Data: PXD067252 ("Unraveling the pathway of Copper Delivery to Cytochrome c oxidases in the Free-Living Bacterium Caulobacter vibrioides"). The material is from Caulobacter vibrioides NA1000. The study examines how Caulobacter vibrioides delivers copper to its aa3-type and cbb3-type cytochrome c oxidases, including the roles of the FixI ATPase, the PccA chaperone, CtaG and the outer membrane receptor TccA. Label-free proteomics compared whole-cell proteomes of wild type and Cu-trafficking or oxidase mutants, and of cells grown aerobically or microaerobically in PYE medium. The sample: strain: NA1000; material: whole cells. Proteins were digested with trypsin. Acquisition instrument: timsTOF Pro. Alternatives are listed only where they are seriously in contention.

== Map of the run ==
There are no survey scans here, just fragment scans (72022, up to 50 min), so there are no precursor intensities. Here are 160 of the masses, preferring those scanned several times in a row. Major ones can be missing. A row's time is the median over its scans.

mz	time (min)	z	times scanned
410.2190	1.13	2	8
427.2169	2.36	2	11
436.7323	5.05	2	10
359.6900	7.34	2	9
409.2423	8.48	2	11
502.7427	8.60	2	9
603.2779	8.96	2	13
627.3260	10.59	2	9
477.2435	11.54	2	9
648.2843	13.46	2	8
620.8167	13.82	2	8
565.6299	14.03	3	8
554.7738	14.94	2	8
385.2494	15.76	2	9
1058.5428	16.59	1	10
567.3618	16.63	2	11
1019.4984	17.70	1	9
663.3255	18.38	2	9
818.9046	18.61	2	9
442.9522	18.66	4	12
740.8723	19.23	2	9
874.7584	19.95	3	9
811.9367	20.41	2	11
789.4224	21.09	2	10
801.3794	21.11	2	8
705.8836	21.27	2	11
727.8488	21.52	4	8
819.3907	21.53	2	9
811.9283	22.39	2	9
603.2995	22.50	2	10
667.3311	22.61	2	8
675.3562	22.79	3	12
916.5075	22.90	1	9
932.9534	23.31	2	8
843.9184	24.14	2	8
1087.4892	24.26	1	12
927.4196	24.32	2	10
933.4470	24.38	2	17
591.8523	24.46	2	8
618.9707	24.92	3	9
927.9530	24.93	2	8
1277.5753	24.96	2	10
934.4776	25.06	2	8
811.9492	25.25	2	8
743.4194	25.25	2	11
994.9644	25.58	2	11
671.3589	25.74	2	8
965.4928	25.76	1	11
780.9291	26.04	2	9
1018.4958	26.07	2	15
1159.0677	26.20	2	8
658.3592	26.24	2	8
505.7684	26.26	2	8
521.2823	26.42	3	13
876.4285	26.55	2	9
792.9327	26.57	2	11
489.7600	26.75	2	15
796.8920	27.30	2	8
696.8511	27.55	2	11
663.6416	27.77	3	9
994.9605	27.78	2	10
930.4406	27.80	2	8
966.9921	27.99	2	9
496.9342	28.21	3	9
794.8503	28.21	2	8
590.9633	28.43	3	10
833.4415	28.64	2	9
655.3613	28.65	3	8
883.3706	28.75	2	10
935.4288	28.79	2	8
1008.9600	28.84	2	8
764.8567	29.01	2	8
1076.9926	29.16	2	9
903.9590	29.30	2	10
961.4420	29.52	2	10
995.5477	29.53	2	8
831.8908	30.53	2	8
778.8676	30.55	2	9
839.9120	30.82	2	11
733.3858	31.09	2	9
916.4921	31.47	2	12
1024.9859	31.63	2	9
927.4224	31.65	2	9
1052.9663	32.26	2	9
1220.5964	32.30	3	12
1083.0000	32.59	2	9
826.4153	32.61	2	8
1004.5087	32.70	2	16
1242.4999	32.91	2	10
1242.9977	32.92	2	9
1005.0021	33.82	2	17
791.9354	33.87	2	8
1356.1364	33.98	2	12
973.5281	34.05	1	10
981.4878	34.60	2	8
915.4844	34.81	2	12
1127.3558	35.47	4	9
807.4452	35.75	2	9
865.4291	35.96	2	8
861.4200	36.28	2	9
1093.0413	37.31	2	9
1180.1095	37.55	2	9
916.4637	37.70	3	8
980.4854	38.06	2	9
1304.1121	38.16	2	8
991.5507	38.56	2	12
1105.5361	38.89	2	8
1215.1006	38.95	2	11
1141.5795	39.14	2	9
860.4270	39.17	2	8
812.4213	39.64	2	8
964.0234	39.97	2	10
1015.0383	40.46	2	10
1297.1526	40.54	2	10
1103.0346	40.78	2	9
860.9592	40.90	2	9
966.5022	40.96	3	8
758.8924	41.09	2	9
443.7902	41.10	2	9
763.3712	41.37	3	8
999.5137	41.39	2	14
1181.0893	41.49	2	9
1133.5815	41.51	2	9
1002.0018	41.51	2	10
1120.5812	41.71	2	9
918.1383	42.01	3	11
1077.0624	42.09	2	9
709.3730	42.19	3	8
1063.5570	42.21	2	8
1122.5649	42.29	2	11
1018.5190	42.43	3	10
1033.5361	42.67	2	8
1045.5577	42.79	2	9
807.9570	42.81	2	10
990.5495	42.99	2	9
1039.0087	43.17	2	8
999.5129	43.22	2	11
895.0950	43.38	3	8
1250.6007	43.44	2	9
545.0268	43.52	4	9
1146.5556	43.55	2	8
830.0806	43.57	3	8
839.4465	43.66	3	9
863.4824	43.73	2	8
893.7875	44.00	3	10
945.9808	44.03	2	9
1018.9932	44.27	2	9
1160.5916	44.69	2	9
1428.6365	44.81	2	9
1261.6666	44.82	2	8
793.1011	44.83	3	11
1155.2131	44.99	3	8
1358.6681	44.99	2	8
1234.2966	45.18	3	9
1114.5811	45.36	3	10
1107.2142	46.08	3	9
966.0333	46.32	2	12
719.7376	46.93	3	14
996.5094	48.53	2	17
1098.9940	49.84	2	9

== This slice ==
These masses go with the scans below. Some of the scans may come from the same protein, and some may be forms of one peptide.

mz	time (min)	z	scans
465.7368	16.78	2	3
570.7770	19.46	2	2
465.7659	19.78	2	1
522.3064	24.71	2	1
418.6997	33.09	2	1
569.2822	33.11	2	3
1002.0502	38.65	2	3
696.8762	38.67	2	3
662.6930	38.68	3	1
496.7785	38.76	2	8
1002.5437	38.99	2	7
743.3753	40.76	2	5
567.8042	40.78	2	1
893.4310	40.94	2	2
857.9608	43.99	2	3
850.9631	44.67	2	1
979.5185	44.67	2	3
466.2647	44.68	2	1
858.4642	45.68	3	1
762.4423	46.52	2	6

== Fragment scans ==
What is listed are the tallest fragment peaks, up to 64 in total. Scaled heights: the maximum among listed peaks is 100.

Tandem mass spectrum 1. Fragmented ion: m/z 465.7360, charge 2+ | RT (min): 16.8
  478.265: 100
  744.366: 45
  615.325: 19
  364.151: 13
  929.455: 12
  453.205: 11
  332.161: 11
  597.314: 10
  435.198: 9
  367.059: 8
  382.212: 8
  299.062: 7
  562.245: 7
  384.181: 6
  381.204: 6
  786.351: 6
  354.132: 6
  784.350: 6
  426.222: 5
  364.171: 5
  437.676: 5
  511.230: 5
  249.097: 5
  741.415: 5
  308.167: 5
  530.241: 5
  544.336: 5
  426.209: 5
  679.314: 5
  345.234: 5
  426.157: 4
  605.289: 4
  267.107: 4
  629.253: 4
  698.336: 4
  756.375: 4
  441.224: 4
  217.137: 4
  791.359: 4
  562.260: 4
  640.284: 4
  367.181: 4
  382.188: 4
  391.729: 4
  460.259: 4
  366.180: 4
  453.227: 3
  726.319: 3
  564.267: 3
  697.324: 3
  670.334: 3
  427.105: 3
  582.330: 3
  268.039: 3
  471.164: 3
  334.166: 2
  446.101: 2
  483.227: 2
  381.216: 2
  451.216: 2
Rank 1: SVEHPFSK [0.99]
Protein: Dihydroxy-acid dehydratase (ilvD, B8H367)
Assignments: 381.216: y3 | 478.265: y4 | 615.325: y5 | 308.167: y5++ | 744.366: y6 | 453.205: b4 | 697.324: b6 | 784.350: b7 | 460.259: y4-H2O | 597.314: y5-H2O | 364.171: y6-NH3++ | 435.198: b4-H2O | 679.314: b6-H2O | 249.097: EH-H2O internal | 267.107: EH internal | 332.161: PFS internal | 382.188: HPF internal | 511.230: EHPF internal

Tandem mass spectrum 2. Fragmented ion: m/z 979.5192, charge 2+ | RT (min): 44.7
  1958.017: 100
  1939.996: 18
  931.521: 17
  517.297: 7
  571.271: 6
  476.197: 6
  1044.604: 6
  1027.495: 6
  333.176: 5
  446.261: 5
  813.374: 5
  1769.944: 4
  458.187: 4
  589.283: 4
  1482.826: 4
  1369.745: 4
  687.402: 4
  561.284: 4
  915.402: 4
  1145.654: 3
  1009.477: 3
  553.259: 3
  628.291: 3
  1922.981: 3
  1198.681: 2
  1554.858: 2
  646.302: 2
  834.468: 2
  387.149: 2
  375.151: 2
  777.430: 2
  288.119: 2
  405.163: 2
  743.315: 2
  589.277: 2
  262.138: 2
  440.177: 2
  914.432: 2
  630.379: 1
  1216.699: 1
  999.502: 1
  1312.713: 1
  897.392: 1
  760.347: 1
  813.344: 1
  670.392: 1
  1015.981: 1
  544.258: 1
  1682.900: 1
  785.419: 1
Rank 1: TSSEALGNAT[Dehydrated]LPFGLALADK [0.35]; or another sequence or form [0.65]
Protein: Alanine dehydrogenase (CCNA_03689, A0A0H3CC84), if the peptide is right
Assignments: 262.138: y2 | 333.176: y3 | 446.261: y4 | 517.297: y5 | 630.379: y6 | 687.402: y7 | 834.468: y8 | 931.521: y9 | 1044.604: y10 | 1198.681: y12 | 1312.713: y13 | 1369.745: y14 | 1482.826: y15 | 777.430: y16++ | 1682.900: y17 | 1769.944: y18 | 405.163: b4 | 476.197: b5 | 589.283: b6 | 646.302: b7 | 760.347: b8 | 1027.495: b11 | 387.149: b4-H2O | 458.187: b5-H2O | 571.271: b6-H2O | 628.291: b7-H2O | 743.315: b8-NH3 | 813.374: b9-H2O | 897.392: b10-NH3 | 561.284: a6 | 999.502: a11 | 1958.017: precursor | 288.119: SEA internal | 375.151: SSEA internal

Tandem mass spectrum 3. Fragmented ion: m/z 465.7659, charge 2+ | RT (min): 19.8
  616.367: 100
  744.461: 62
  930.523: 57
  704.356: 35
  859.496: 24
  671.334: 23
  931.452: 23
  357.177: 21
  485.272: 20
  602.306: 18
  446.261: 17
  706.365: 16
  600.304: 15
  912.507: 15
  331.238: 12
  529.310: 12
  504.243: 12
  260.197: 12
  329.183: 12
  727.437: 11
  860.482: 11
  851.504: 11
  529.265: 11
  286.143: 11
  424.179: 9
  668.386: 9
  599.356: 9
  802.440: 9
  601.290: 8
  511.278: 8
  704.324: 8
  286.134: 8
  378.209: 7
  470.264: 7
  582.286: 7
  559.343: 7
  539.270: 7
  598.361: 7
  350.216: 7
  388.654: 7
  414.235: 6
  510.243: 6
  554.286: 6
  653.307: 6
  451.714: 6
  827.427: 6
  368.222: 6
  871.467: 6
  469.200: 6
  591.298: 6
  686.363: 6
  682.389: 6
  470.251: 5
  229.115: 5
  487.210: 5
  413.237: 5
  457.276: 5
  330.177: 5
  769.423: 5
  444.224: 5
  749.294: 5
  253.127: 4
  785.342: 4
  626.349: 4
Rank 1: ADKGLDALK [0.99]
Protein: Alanine dehydrogenase (CCNA_03689, A0A0H3CC84)
Assignments: 260.197: y2 | 331.238: y3 | 446.261: y4 | 559.343: y5 | 616.367: y6 | 744.461: y7 | 859.496: y8 | 485.272: b5 | 600.304: b6 | 671.334: b7 | 598.361: y6-H2O | 727.437: y7-NH3 | 582.286: b6-H2O | 457.276: a5 | 930.523: precursor | 357.177: GLDA internal | 413.237: LDAL internal | 414.235: DKGL internal

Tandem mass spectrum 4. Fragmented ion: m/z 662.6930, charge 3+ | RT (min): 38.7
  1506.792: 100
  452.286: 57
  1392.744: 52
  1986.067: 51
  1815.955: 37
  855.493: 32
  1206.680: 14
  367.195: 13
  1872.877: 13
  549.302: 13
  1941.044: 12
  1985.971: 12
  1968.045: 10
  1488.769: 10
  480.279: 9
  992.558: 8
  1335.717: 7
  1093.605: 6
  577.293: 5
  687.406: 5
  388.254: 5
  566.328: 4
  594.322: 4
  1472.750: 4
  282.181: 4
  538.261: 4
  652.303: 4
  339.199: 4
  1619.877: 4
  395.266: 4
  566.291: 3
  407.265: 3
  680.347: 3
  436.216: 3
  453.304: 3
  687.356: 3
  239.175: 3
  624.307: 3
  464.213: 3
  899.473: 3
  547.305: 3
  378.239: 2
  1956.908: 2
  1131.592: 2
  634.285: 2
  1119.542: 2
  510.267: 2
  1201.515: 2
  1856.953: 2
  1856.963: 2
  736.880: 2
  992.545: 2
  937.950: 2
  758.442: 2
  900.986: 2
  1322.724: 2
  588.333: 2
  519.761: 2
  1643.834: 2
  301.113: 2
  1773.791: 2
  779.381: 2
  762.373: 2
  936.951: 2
Rank 1: GLN[Ammonia-loss]VLNGELTHPAVAEALGK [0.70]; or another sequence or form [0.30]
Protein: Alanine dehydrogenase (CCNA_03689, A0A0H3CC84), if the peptide is right
Assignments: 388.254: y4 | 588.333: y6 | 687.406: y7 | 758.442: y8 | 855.493: y9 | 992.558: y10 | 1093.605: y11 | 547.305: y11++ | 1206.680: y12 | 1335.717: y13 | 1392.744: y14 | 1506.792: y15 | 1619.877: y16 | 1815.955: y18 | 367.195: b4 | 480.279: b5 | 594.322: b6 | 1131.592: b11 | 566.291: b11++ | 1488.769: y15-H2O | 899.473: y18-H2O++ | 577.293: b6-NH3 | 762.373: b8-H2O | 339.199: a4 | 452.286: a5 | 566.328: a6 | 1986.067: precursor | 301.113: NGE internal

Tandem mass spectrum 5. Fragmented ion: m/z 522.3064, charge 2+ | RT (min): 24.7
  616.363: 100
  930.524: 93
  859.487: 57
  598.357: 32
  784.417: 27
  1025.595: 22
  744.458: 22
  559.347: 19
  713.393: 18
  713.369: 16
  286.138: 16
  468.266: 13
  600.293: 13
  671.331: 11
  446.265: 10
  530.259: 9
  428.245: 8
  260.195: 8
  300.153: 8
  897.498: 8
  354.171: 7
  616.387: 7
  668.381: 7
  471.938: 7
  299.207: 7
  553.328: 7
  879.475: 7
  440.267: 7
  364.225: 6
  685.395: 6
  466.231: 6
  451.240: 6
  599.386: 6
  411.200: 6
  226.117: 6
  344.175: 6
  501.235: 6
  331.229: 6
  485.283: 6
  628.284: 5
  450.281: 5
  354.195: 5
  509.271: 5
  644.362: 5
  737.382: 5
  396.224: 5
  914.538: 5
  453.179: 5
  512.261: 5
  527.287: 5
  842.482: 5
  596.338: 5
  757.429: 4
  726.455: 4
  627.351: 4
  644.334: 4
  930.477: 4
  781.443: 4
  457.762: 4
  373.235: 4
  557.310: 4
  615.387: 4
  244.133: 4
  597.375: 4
Against scan 3, the neutral mass is about 113.08 Da heavier. The peaks in common include scan 3's y2, y3, y4, y5, y6, y7 and y8. Shifted by that mass: that scan's b5 to 598.357 (b6 here), b6 to 713.393 (b7 here), b7 to 784.417 (b8 here).
Rank 1: LADKGLDALK [0.99]
Protein: Alanine dehydrogenase (CCNA_03689, A0A0H3CC84)
Assignments: 260.195: y2 | 331.229: y3 | 446.265: y4 | 559.347: y5 | 616.363: y6 | 744.458: y7 | 859.487: y8 | 930.524: y9 | 300.153: b3 | 428.245: b4 | 598.357: b6 | 713.393: b7 | 784.417: b8 | 897.498: b9 | 726.455: y7-H2O | 364.225: y7-NH3++ | 286.138: GLD internal | 299.207: KGL internal

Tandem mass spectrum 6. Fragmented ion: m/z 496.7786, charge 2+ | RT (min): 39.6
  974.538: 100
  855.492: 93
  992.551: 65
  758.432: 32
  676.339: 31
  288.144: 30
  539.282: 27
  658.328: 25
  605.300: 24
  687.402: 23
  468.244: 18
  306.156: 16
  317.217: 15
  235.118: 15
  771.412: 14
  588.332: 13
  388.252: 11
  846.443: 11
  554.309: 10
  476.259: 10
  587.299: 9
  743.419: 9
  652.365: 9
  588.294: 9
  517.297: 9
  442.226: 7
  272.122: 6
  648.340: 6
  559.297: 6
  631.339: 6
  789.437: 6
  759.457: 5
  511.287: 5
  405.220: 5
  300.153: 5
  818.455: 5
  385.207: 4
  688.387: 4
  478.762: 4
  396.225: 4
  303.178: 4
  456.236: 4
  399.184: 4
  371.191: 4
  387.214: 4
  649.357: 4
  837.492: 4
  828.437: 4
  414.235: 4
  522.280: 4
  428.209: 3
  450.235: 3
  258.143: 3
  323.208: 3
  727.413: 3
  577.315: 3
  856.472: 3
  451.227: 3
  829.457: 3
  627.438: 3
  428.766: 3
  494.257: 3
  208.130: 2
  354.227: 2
Rank 1: HPAVAEALGK [0.99]
Protein: Alanine dehydrogenase (CCNA_03689, A0A0H3CC84)
Assignments: 317.217: y3 | 388.252: y4 | 517.297: y5 | 588.332: y6 | 687.402: y7 | 758.432: y8 | 855.492: y9 | 235.118: b2 | 306.156: b3 | 405.220: b4 | 476.259: b5 | 605.300: b6 | 676.339: b7 | 846.443: b9 | 837.492: y9-H2O | 288.144: b3-H2O | 387.214: b4-H2O | 587.299: b6-H2O | 658.328: b7-H2O | 771.412: b8-H2O | 828.437: b9-H2O | 648.340: a7 | 992.551: precursor | 272.122: AEA internal | 300.153: VAE internal | 371.191: AVAE internal | 385.207: AEAL internal | 468.244: PAVAE internal | 539.282: PAVAEA internal

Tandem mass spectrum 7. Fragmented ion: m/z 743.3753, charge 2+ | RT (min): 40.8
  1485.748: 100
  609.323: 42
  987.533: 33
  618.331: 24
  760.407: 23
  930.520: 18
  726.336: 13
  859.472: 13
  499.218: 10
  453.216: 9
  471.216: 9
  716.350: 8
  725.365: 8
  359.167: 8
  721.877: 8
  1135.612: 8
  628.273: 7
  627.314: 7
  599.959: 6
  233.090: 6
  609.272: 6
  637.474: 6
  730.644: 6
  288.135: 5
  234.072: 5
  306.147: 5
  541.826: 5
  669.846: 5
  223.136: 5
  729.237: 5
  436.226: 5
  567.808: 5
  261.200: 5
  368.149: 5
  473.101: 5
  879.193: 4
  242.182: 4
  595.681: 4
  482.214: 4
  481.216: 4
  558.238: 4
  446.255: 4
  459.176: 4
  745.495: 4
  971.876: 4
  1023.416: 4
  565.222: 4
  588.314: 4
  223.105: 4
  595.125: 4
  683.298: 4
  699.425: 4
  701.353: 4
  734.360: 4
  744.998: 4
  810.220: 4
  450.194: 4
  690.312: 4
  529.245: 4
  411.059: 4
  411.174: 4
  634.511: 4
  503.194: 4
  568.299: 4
Rank 1: YSTFGAVEEEILK [0.99]
Protein: Alanine dehydrogenase (CCNA_03689, A0A0H3CC84)
Assignments: 760.407: y6 | 859.472: y7 | 930.520: y8 | 987.533: y9 | 567.808: y10++ | 618.331: y11++ | 499.218: b4 | 726.336: b7 | 609.323: y11-H2O++ | 233.090: b2-H2O | 481.216: b4-H2O | 609.272: b6-H2O | 223.105: a2 | 734.360: precursor-H2O++ | 1485.748: precursor | 288.135: TFG-H2O internal | 306.147: TFG internal

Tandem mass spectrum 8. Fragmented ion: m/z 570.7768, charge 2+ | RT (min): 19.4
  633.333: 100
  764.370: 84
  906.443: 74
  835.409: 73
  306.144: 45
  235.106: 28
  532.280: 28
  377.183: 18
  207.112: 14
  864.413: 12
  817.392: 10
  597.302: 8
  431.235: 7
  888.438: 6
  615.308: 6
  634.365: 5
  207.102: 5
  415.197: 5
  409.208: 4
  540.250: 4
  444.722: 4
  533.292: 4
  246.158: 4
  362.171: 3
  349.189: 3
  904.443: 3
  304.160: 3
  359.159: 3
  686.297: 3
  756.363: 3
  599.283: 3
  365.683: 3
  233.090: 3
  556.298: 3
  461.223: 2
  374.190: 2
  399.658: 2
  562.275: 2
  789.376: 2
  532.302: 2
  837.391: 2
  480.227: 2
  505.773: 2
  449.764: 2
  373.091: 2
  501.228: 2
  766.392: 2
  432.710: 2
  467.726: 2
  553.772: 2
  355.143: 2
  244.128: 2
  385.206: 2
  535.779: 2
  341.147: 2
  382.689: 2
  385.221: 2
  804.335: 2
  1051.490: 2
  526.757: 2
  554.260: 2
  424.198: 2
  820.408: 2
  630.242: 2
Rank 1: AYAAMTTNAAR [0.99]
Protein: Dihydroxy-acid dehydratase (ilvD, B8H367)
Assignments: 246.158: y2 | 431.235: y4 | 532.280: y5 | 633.333: y6 | 764.370: y7 | 382.689: y7++ | 835.409: y8 | 906.443: y9 | 235.106: b2 | 306.144: b3 | 377.183: b4 | 817.392: y8-H2O | 409.208: y8-H2O++ | 888.438: y9-H2O | 444.722: y9-H2O++ | 1051.490: y10-H2O | 207.112: a2 | 349.189: a4

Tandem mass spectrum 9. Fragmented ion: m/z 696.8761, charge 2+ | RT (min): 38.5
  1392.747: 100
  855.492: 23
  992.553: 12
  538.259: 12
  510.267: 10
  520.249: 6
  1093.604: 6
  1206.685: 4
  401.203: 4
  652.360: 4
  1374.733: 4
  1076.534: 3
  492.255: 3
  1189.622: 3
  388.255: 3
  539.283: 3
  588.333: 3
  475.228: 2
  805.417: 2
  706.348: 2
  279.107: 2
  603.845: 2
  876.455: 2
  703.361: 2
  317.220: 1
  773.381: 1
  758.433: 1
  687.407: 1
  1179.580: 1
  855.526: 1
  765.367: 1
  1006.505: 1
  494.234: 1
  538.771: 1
Against scan 6, the neutral mass is about 400.19 Da heavier. Shared peaks include scan 6's y3, y4, y6, y7, y8 and y9. Shifted by that mass: that scan's b3 to 706.348 (b7 here), b4 to 805.417 (b8 here), b5 to 876.455 (b9 here), b7 to 1076.534 (b11 here).
Rank 1: GELTHPAVAEALGK [0.99]
Protein: Alanine dehydrogenase (CCNA_03689, A0A0H3CC84)
Assignments: 317.220: y3 | 388.255: y4 | 588.333: y6 | 687.407: y7 | 758.433: y8 | 855.492: y9 | 992.553: y10 | 1093.604: y11 | 1206.685: y12 | 603.845: y12++ | 401.203: b4 | 538.259: b5 | 706.348: b7 | 805.417: b8 | 876.455: b9 | 1076.534: b11 | 538.771: b11++ | 1189.622: b12 | 520.249: b5-H2O | 510.267: a5 | 1392.747: precursor | 539.283: PAVAEA internal

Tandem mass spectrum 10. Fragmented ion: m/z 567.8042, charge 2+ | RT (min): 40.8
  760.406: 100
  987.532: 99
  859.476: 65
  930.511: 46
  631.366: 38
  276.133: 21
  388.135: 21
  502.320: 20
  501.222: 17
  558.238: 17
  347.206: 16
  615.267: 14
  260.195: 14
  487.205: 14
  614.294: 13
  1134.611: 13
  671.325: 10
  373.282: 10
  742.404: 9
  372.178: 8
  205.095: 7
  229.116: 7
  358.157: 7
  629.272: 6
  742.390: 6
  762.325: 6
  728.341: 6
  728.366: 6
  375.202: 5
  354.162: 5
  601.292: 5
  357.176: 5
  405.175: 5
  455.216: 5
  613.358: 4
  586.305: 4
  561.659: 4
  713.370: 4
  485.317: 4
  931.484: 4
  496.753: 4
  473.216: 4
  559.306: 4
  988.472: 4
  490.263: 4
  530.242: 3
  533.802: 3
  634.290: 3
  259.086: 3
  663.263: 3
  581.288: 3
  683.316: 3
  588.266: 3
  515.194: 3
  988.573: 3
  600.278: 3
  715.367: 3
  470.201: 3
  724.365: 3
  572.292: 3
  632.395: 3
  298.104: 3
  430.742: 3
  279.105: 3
Against scan 7, the neutral mass is about 351.14 Da lighter. Recurring here: that scan's y6, y7, y8 and y9. Shifted by that mass: that scan's b7 to 375.202 (b4 here).
Rank 1: FGAVEEEILK [0.99]
Protein: Alanine dehydrogenase (CCNA_03689, A0A0H3CC84)
Assignments: 260.195: y2 | 373.282: y3 | 502.320: y4 | 631.366: y5 | 760.406: y6 | 859.476: y7 | 930.511: y8 | 987.532: y9 | 205.095: b2 | 276.133: b3 | 375.202: b4 | 762.325: b7 | 613.358: y5-H2O | 742.404: y6-H2O | 615.267: b6-H2O | 347.206: a4 | 229.116: VE internal | 354.162: EEI-H2O internal | 357.176: GAVE internal | 358.157: VEE internal | 372.178: EEI internal | 388.135: EEE internal | 487.205: VEEE internal

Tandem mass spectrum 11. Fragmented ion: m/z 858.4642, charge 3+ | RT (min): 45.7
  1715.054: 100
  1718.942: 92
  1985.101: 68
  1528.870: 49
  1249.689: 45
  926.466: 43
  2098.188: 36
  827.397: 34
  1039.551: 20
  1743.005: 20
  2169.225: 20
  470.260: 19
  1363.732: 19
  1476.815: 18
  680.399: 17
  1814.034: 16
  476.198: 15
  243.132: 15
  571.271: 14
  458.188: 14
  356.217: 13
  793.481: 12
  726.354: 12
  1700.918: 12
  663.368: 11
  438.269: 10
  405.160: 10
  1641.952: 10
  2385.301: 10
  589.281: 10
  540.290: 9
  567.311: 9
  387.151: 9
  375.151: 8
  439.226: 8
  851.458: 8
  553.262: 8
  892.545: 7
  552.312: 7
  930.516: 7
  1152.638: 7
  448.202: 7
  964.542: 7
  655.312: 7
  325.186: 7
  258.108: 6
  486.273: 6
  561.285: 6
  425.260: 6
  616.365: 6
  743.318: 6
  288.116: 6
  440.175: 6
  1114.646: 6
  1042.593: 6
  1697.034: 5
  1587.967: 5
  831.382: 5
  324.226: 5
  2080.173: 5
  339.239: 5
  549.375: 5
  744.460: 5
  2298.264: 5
Against scan 5, the neutral mass is about 1529.77 Da heavier. Recurring here: that scan's y6, y7 and y9.
Rank 1: TSSEALGNATLPFGLALADKGLDALK [0.99]
Protein: Alanine dehydrogenase (CCNA_03689, A0A0H3CC84)
Assignments: 616.365: y6 | 744.460: y7 | 930.516: y9 | 1114.646: y11 | 1528.870: y15 | 1641.952: y16 | 1743.005: y17 | 1814.034: y18 | 964.542: y19++ | 1985.101: y20 | 2098.188: y21 | 2169.225: y22 | 2298.264: y23 | 2385.301: y24 | 405.160: b4 | 476.198: b5 | 589.281: b6 | 831.382: b9 | 2080.173: y21-H2O | 258.108: b3-H2O | 387.151: b4-H2O | 458.188: b5-H2O | 571.271: b6-H2O | 743.318: b8-NH3 | 448.202: a5 | 561.285: a6 | 288.116: SEA internal | 375.151: SSEA internal | 486.273: PFGLA internal

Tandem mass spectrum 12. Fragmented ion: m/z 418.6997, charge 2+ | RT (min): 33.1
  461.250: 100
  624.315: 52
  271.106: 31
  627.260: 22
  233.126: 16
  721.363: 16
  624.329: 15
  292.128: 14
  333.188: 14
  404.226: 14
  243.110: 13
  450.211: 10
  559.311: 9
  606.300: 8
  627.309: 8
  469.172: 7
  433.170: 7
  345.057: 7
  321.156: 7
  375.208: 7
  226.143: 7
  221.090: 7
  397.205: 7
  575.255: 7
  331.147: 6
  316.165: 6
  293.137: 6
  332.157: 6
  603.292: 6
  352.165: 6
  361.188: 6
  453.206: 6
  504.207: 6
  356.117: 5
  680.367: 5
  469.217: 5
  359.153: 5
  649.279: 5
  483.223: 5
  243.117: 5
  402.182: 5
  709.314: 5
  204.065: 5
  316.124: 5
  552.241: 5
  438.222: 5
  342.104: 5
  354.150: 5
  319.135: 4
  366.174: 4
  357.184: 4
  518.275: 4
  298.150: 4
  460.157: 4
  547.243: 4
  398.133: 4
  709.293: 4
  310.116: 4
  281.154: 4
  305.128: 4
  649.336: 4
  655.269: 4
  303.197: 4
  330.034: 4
Rank 1: DPYGAWK [0.98]
Protein: Alanine dehydrogenase (CCNA_03689, A0A0H3CC84)
Assignments: 333.188: y2 | 404.226: y3 | 461.250: y4 | 624.315: y5 | 721.363: y6 | 361.188: y6++ | 433.170: b4 | 504.207: b5 | 316.165: y2-NH3 | 292.128: YGA internal

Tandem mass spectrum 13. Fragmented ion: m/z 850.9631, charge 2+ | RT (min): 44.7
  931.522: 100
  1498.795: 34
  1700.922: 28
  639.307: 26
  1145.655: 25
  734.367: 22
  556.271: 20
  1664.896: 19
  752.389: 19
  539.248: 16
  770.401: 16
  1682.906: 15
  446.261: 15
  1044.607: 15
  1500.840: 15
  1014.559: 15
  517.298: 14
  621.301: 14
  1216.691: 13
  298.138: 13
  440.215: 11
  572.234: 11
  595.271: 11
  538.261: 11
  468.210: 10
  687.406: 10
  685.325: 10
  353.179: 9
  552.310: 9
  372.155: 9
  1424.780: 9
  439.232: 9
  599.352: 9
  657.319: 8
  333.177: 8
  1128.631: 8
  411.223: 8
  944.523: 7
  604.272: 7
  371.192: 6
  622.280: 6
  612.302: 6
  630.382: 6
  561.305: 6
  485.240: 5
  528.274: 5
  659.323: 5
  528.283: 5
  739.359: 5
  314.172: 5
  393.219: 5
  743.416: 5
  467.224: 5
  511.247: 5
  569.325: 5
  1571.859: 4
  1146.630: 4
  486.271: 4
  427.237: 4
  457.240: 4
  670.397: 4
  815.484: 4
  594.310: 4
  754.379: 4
Rank 1: EALGNATLPFGLALADK [0.99]
Protein: Alanine dehydrogenase (CCNA_03689, A0A0H3CC84)
Assignments: 333.177: y3 | 446.261: y4 | 517.298: y5 | 630.382: y6 | 687.406: y7 | 931.522: y9 | 1044.607: y10 | 1145.655: y11 | 1216.691: y12 | 1500.840: y15 | 314.172: b3 | 371.192: b4 | 485.240: b5 | 556.271: b6 | 657.319: b7 | 770.401: b8 | 1128.631: y11-NH3 | 353.179: b4-H2O | 467.224: b5-H2O | 468.210: b5-NH3 | 538.261: b6-H2O | 539.248: b6-NH3 | 639.307: b7-H2O | 752.389: b8-H2O | 457.240: a5 | 528.274: a6 | 1700.922: precursor | 486.271: PFGLA internal | 599.352: PFGLAL internal

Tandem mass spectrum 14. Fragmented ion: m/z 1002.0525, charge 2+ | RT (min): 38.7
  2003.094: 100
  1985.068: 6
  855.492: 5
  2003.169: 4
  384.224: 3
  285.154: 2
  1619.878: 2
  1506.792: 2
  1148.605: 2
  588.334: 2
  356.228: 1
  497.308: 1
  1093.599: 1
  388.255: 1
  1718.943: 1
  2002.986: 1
Relative to scan 9, this peptide measures about 610.35 Da heavier. Recurring here: that scan's y4, y6, y9 and y11. Shifted by that mass: that scan's b5 to 1148.605 (b11 here).
Rank 1: GLNVLNGELTHPAVAEALGK [0.90]
Protein: Alanine dehydrogenase (CCNA_03689, A0A0H3CC84)
Assignments: 388.255: y4 | 588.334: y6 | 855.492: y9 | 1093.599: y11 | 1506.792: y15 | 1619.878: y16 | 1718.943: y17 | 285.154: b3 | 384.224: b4 | 497.308: b5 | 1148.605: b11 | 356.228: a4 | 2003.094: precursor

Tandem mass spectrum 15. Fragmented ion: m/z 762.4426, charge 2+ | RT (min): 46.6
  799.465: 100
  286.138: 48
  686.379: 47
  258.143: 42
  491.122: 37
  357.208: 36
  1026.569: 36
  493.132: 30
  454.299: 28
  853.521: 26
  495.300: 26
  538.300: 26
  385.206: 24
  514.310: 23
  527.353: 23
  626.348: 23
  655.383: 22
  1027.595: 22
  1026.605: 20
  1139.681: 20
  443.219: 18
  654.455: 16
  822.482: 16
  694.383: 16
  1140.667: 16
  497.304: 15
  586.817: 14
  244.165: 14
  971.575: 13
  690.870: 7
Rank 1: ADVVIGAVLTAGAAAPK [0.90]
Protein: Alanine dehydrogenase (CCNA_03689, A0A0H3CC84)
Assignments: 244.165: y2 | 686.379: y8 | 799.465: y9 | 1026.605: y12 | 1139.681: y13 | 286.138: b3 | 385.206: b4 | 626.348: b7 | 258.143: a3

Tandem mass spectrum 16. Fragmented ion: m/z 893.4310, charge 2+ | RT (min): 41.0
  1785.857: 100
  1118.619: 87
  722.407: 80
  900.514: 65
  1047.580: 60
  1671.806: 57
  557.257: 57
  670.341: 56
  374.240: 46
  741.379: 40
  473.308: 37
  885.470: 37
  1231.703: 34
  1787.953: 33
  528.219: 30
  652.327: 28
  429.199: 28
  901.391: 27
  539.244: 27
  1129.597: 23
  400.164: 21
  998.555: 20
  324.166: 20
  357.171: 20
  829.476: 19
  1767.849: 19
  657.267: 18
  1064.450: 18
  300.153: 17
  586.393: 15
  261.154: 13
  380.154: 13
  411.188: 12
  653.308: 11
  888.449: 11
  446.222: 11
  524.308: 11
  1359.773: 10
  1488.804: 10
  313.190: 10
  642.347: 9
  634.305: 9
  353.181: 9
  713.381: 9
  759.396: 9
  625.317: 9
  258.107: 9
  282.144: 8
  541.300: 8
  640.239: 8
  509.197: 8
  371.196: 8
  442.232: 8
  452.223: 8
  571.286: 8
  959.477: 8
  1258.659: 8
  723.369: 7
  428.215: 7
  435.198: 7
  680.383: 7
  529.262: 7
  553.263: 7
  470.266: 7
Rank 1: GGPGMQEMLYPTTYLK [0.99]
Protein: Dihydroxy-acid dehydratase (ilvD, B8H367)
Assignments: 524.308: y4 | 722.407: y6 | 885.470: y7 | 998.555: y8 | 1129.597: y9 | 1671.806: y14 | 400.164: b5 | 528.219: b6 | 657.267: b7 | 901.391: b9 | 1064.450: b10 | 640.239: b7-NH3 | 1785.857: precursor | 282.144: PTT-H2O internal | 300.153: PTT internal

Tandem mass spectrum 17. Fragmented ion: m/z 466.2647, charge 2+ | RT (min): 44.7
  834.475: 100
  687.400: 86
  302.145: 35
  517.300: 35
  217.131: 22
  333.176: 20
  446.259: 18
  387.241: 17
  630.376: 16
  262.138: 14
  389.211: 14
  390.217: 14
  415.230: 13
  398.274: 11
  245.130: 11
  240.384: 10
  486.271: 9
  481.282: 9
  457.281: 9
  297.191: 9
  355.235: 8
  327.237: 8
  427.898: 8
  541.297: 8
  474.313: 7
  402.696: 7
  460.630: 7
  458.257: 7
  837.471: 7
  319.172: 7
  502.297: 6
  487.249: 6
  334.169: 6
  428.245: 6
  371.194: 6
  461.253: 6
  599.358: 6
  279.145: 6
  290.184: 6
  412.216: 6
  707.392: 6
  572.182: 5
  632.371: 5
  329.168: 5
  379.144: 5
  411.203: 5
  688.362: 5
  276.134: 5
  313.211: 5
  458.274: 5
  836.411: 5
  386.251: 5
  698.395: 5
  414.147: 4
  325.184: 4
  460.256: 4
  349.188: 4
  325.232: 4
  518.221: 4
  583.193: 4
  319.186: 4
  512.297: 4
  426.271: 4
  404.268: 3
Compared with scan 13, this peptide measures about 769.40 Da lighter. The peaks in common include that scan's y3, y4, y5, y6 and y7.
Rank 1: PFGLALADK [0.99]
Protein: Alanine dehydrogenase (CCNA_03689, A0A0H3CC84)
Assignments: 262.138: y2 | 333.176: y3 | 446.259: y4 | 517.300: y5 | 630.376: y6 | 687.400: y7 | 834.475: y8 | 245.130: b2 | 302.145: b3 | 415.230: b4 | 486.271: b5 | 599.358: b6 | 428.245: y4-H2O | 217.131: a2 | 387.241: a4 | 458.274: a5 | 355.235: GLAL internal | 371.194: ALAD internal

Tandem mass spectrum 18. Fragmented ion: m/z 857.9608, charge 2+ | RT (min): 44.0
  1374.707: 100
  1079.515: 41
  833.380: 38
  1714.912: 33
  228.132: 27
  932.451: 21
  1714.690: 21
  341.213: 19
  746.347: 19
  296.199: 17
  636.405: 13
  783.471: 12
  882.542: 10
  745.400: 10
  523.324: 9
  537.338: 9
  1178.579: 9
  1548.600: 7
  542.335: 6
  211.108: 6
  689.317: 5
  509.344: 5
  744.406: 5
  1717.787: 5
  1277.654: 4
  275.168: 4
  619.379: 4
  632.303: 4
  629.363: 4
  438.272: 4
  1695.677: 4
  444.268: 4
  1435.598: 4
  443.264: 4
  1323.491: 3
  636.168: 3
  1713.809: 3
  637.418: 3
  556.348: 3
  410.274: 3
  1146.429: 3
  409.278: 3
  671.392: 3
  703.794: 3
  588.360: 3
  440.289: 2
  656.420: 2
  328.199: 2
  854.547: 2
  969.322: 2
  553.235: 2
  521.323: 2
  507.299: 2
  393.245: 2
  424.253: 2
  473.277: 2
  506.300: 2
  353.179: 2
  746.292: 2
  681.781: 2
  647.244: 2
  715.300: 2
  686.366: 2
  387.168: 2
Rank 1: LNIPVVFVSGGPMEAGK [0.99]
Protein: Dihydroxy-acid dehydratase (ilvD, B8H367)
Assignments: 275.168: y3 | 632.303: y6 | 689.317: y7 | 746.347: y8 | 833.380: y9 | 932.451: y10 | 1079.515: y11 | 1178.579: y12 | 1277.654: y13 | 1374.707: y14 | 744.406: y15++ | 228.132: b2 | 341.213: b3 | 438.272: b4 | 537.338: b5 | 636.405: b6 | 783.471: b7 | 882.542: b8 | 211.108: b2-NH3 | 619.379: b6-NH3 | 410.274: a4 | 509.344: a5 | 854.547: a8 | 1714.912: precursor | 409.278: IPVV internal | 424.253: NIPV internal | 443.264: PVVF internal | 542.335: PVVFV internal | 629.363: PVVFVS internal

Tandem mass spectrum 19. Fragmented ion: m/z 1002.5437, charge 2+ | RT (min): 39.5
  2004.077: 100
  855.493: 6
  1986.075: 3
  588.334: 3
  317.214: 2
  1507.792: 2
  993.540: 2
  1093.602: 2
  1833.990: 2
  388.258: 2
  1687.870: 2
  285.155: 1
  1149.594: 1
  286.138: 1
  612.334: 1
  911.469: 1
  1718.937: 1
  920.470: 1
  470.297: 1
Against scan 14, the neutral mass is about 0.98 Da heavier. Shared peaks include scan 14's b3, y4, y6, y9 and y11. Moved by the same mass: that scan's b11 to 1149.594, y15 to 1507.792.
Rank 1: GLNVLN[Deamidated]GELTHPAVAEALGK [0.75]; or GLN[Deamidated]VLNGELTHPAVAEALGK [0.15]
The peaks do not settle the modification site.
Protein: Alanine dehydrogenase (CCNA_03689, A0A0H3CC84)
Assignments (first sequence): 317.214: y3 | 388.258: y4 | 588.334: y6 | 855.493: y9 | 1093.602: y11 | 1507.792: y15 | 1833.990: y18 | 285.155: b3 | 612.334: b6 | 911.469: b9 | 1149.594: b11 | 1687.870: b17 | 920.470: b19-H2O++ | 993.540: precursor-H2O++ | 2004.077: precursor | 286.138: LN[Deamidated]G internal

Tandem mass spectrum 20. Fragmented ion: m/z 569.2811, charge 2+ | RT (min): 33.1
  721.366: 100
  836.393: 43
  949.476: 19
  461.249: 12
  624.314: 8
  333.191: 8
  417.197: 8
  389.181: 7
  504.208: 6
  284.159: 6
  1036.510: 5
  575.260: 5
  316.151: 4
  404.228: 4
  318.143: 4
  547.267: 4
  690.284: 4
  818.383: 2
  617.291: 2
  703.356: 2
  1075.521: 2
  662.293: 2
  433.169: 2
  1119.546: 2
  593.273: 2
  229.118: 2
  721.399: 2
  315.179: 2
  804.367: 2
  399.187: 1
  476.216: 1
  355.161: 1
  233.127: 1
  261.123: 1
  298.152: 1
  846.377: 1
Against scan 12, this peptide measures about 301.16 Da heavier. Recurring here: that scan's y2, y3, y4, y5 and y6.
Rank 1: TSIDPYGAWK [0.99]
Protein: Alanine dehydrogenase (CCNA_03689, A0A0H3CC84)
Assignments: 333.191: y2 | 404.228: y3 | 461.249: y4 | 624.314: y5 | 721.366: y6 | 836.393: y7 | 949.476: y8 | 1036.510: y9 | 417.197: b4 | 315.179: y2-H2O | 818.383: y7-H2O | 284.159: b3-H2O | 399.187: b4-H2O | 229.118: ID internal | 233.127: PY-CO internal | 261.123: PY internal | 316.151: SID internal | 318.143: PYG internal | 389.181: PYGA internal | 433.169: DPYG internal | 575.260: PYGAW internal

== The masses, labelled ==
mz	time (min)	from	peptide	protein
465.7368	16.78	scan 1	SVEHPFSK	ilvD
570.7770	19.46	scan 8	AYAAMTTNAAR	ilvD
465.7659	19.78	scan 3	ADKGLDALK	Alanine dehydrogenase (A0A0H3CC84)
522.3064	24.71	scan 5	LADKGLDALK	Alanine dehydrogenase (A0A0H3CC84)
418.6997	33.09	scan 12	DPYGAWK	Alanine dehydrogenase (A0A0H3CC84)
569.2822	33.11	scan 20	TSIDPYGAWK	Alanine dehydrogenase (A0A0H3CC84)
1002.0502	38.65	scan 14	GLNVLNGELTHPAVAEALGK	Alanine dehydrogenase (A0A0H3CC84)
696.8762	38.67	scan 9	GELTHPAVAEALGK	Alanine dehydrogenase (A0A0H3CC84)
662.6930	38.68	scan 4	GLN[Ammonia-loss]VLNGELTHPAVAEALGK (uncertain)	Alanine dehydrogenase (A0A0H3CC84), if the peptide is right
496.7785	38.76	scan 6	HPAVAEALGK	Alanine dehydrogenase (A0A0H3CC84)
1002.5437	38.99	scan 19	GLNVLN[Deamidated]GELTHPAVAEALGK (site uncertain)	Alanine dehydrogenase (A0A0H3CC84)
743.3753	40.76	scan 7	YSTFGAVEEEILK	Alanine dehydrogenase (A0A0H3CC84)
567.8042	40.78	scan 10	FGAVEEEILK	Alanine dehydrogenase (A0A0H3CC84)
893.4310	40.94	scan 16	GGPGMQEMLYPTTYLK	ilvD
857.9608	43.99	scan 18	LNIPVVFVSGGPMEAGK	ilvD
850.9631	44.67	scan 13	EALGNATLPFGLALADK	Alanine dehydrogenase (A0A0H3CC84)
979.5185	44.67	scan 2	TSSEALGNAT[Dehydrated]LPFGLALADK (only a guess)	Alanine dehydrogenase (A0A0H3CC84), if the peptide is right
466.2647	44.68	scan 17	PFGLALADK	Alanine dehydrogenase (A0A0H3CC84)
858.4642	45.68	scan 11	TSSEALGNATLPFGLALADKGLDALK	Alanine dehydrogenase (A0A0H3CC84)
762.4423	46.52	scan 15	ADVVIGAVLTAGAAAPK	Alanine dehydrogenase (A0A0H3CC84)

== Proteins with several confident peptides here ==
- Scans 1, 8, 16 and 18: 4 peptides of Dihydroxy-acid dehydratase (ilvD, B8H367). These scans cover residues 136-152, 411-418, 485-500 and 595-605 of its 617 residues.
- Scans 3, 5, 6, 7, 9, 10, 11, 12, 13, 14, 15, 17, 19 and 20: 13 peptides of Alanine dehydrogenase (CCNA_03689, A0A0H3CC84). These scans cover residues 219-248, 308-333 and 341-370 of its 370 residues. Scans 2 and 4 may belong here too.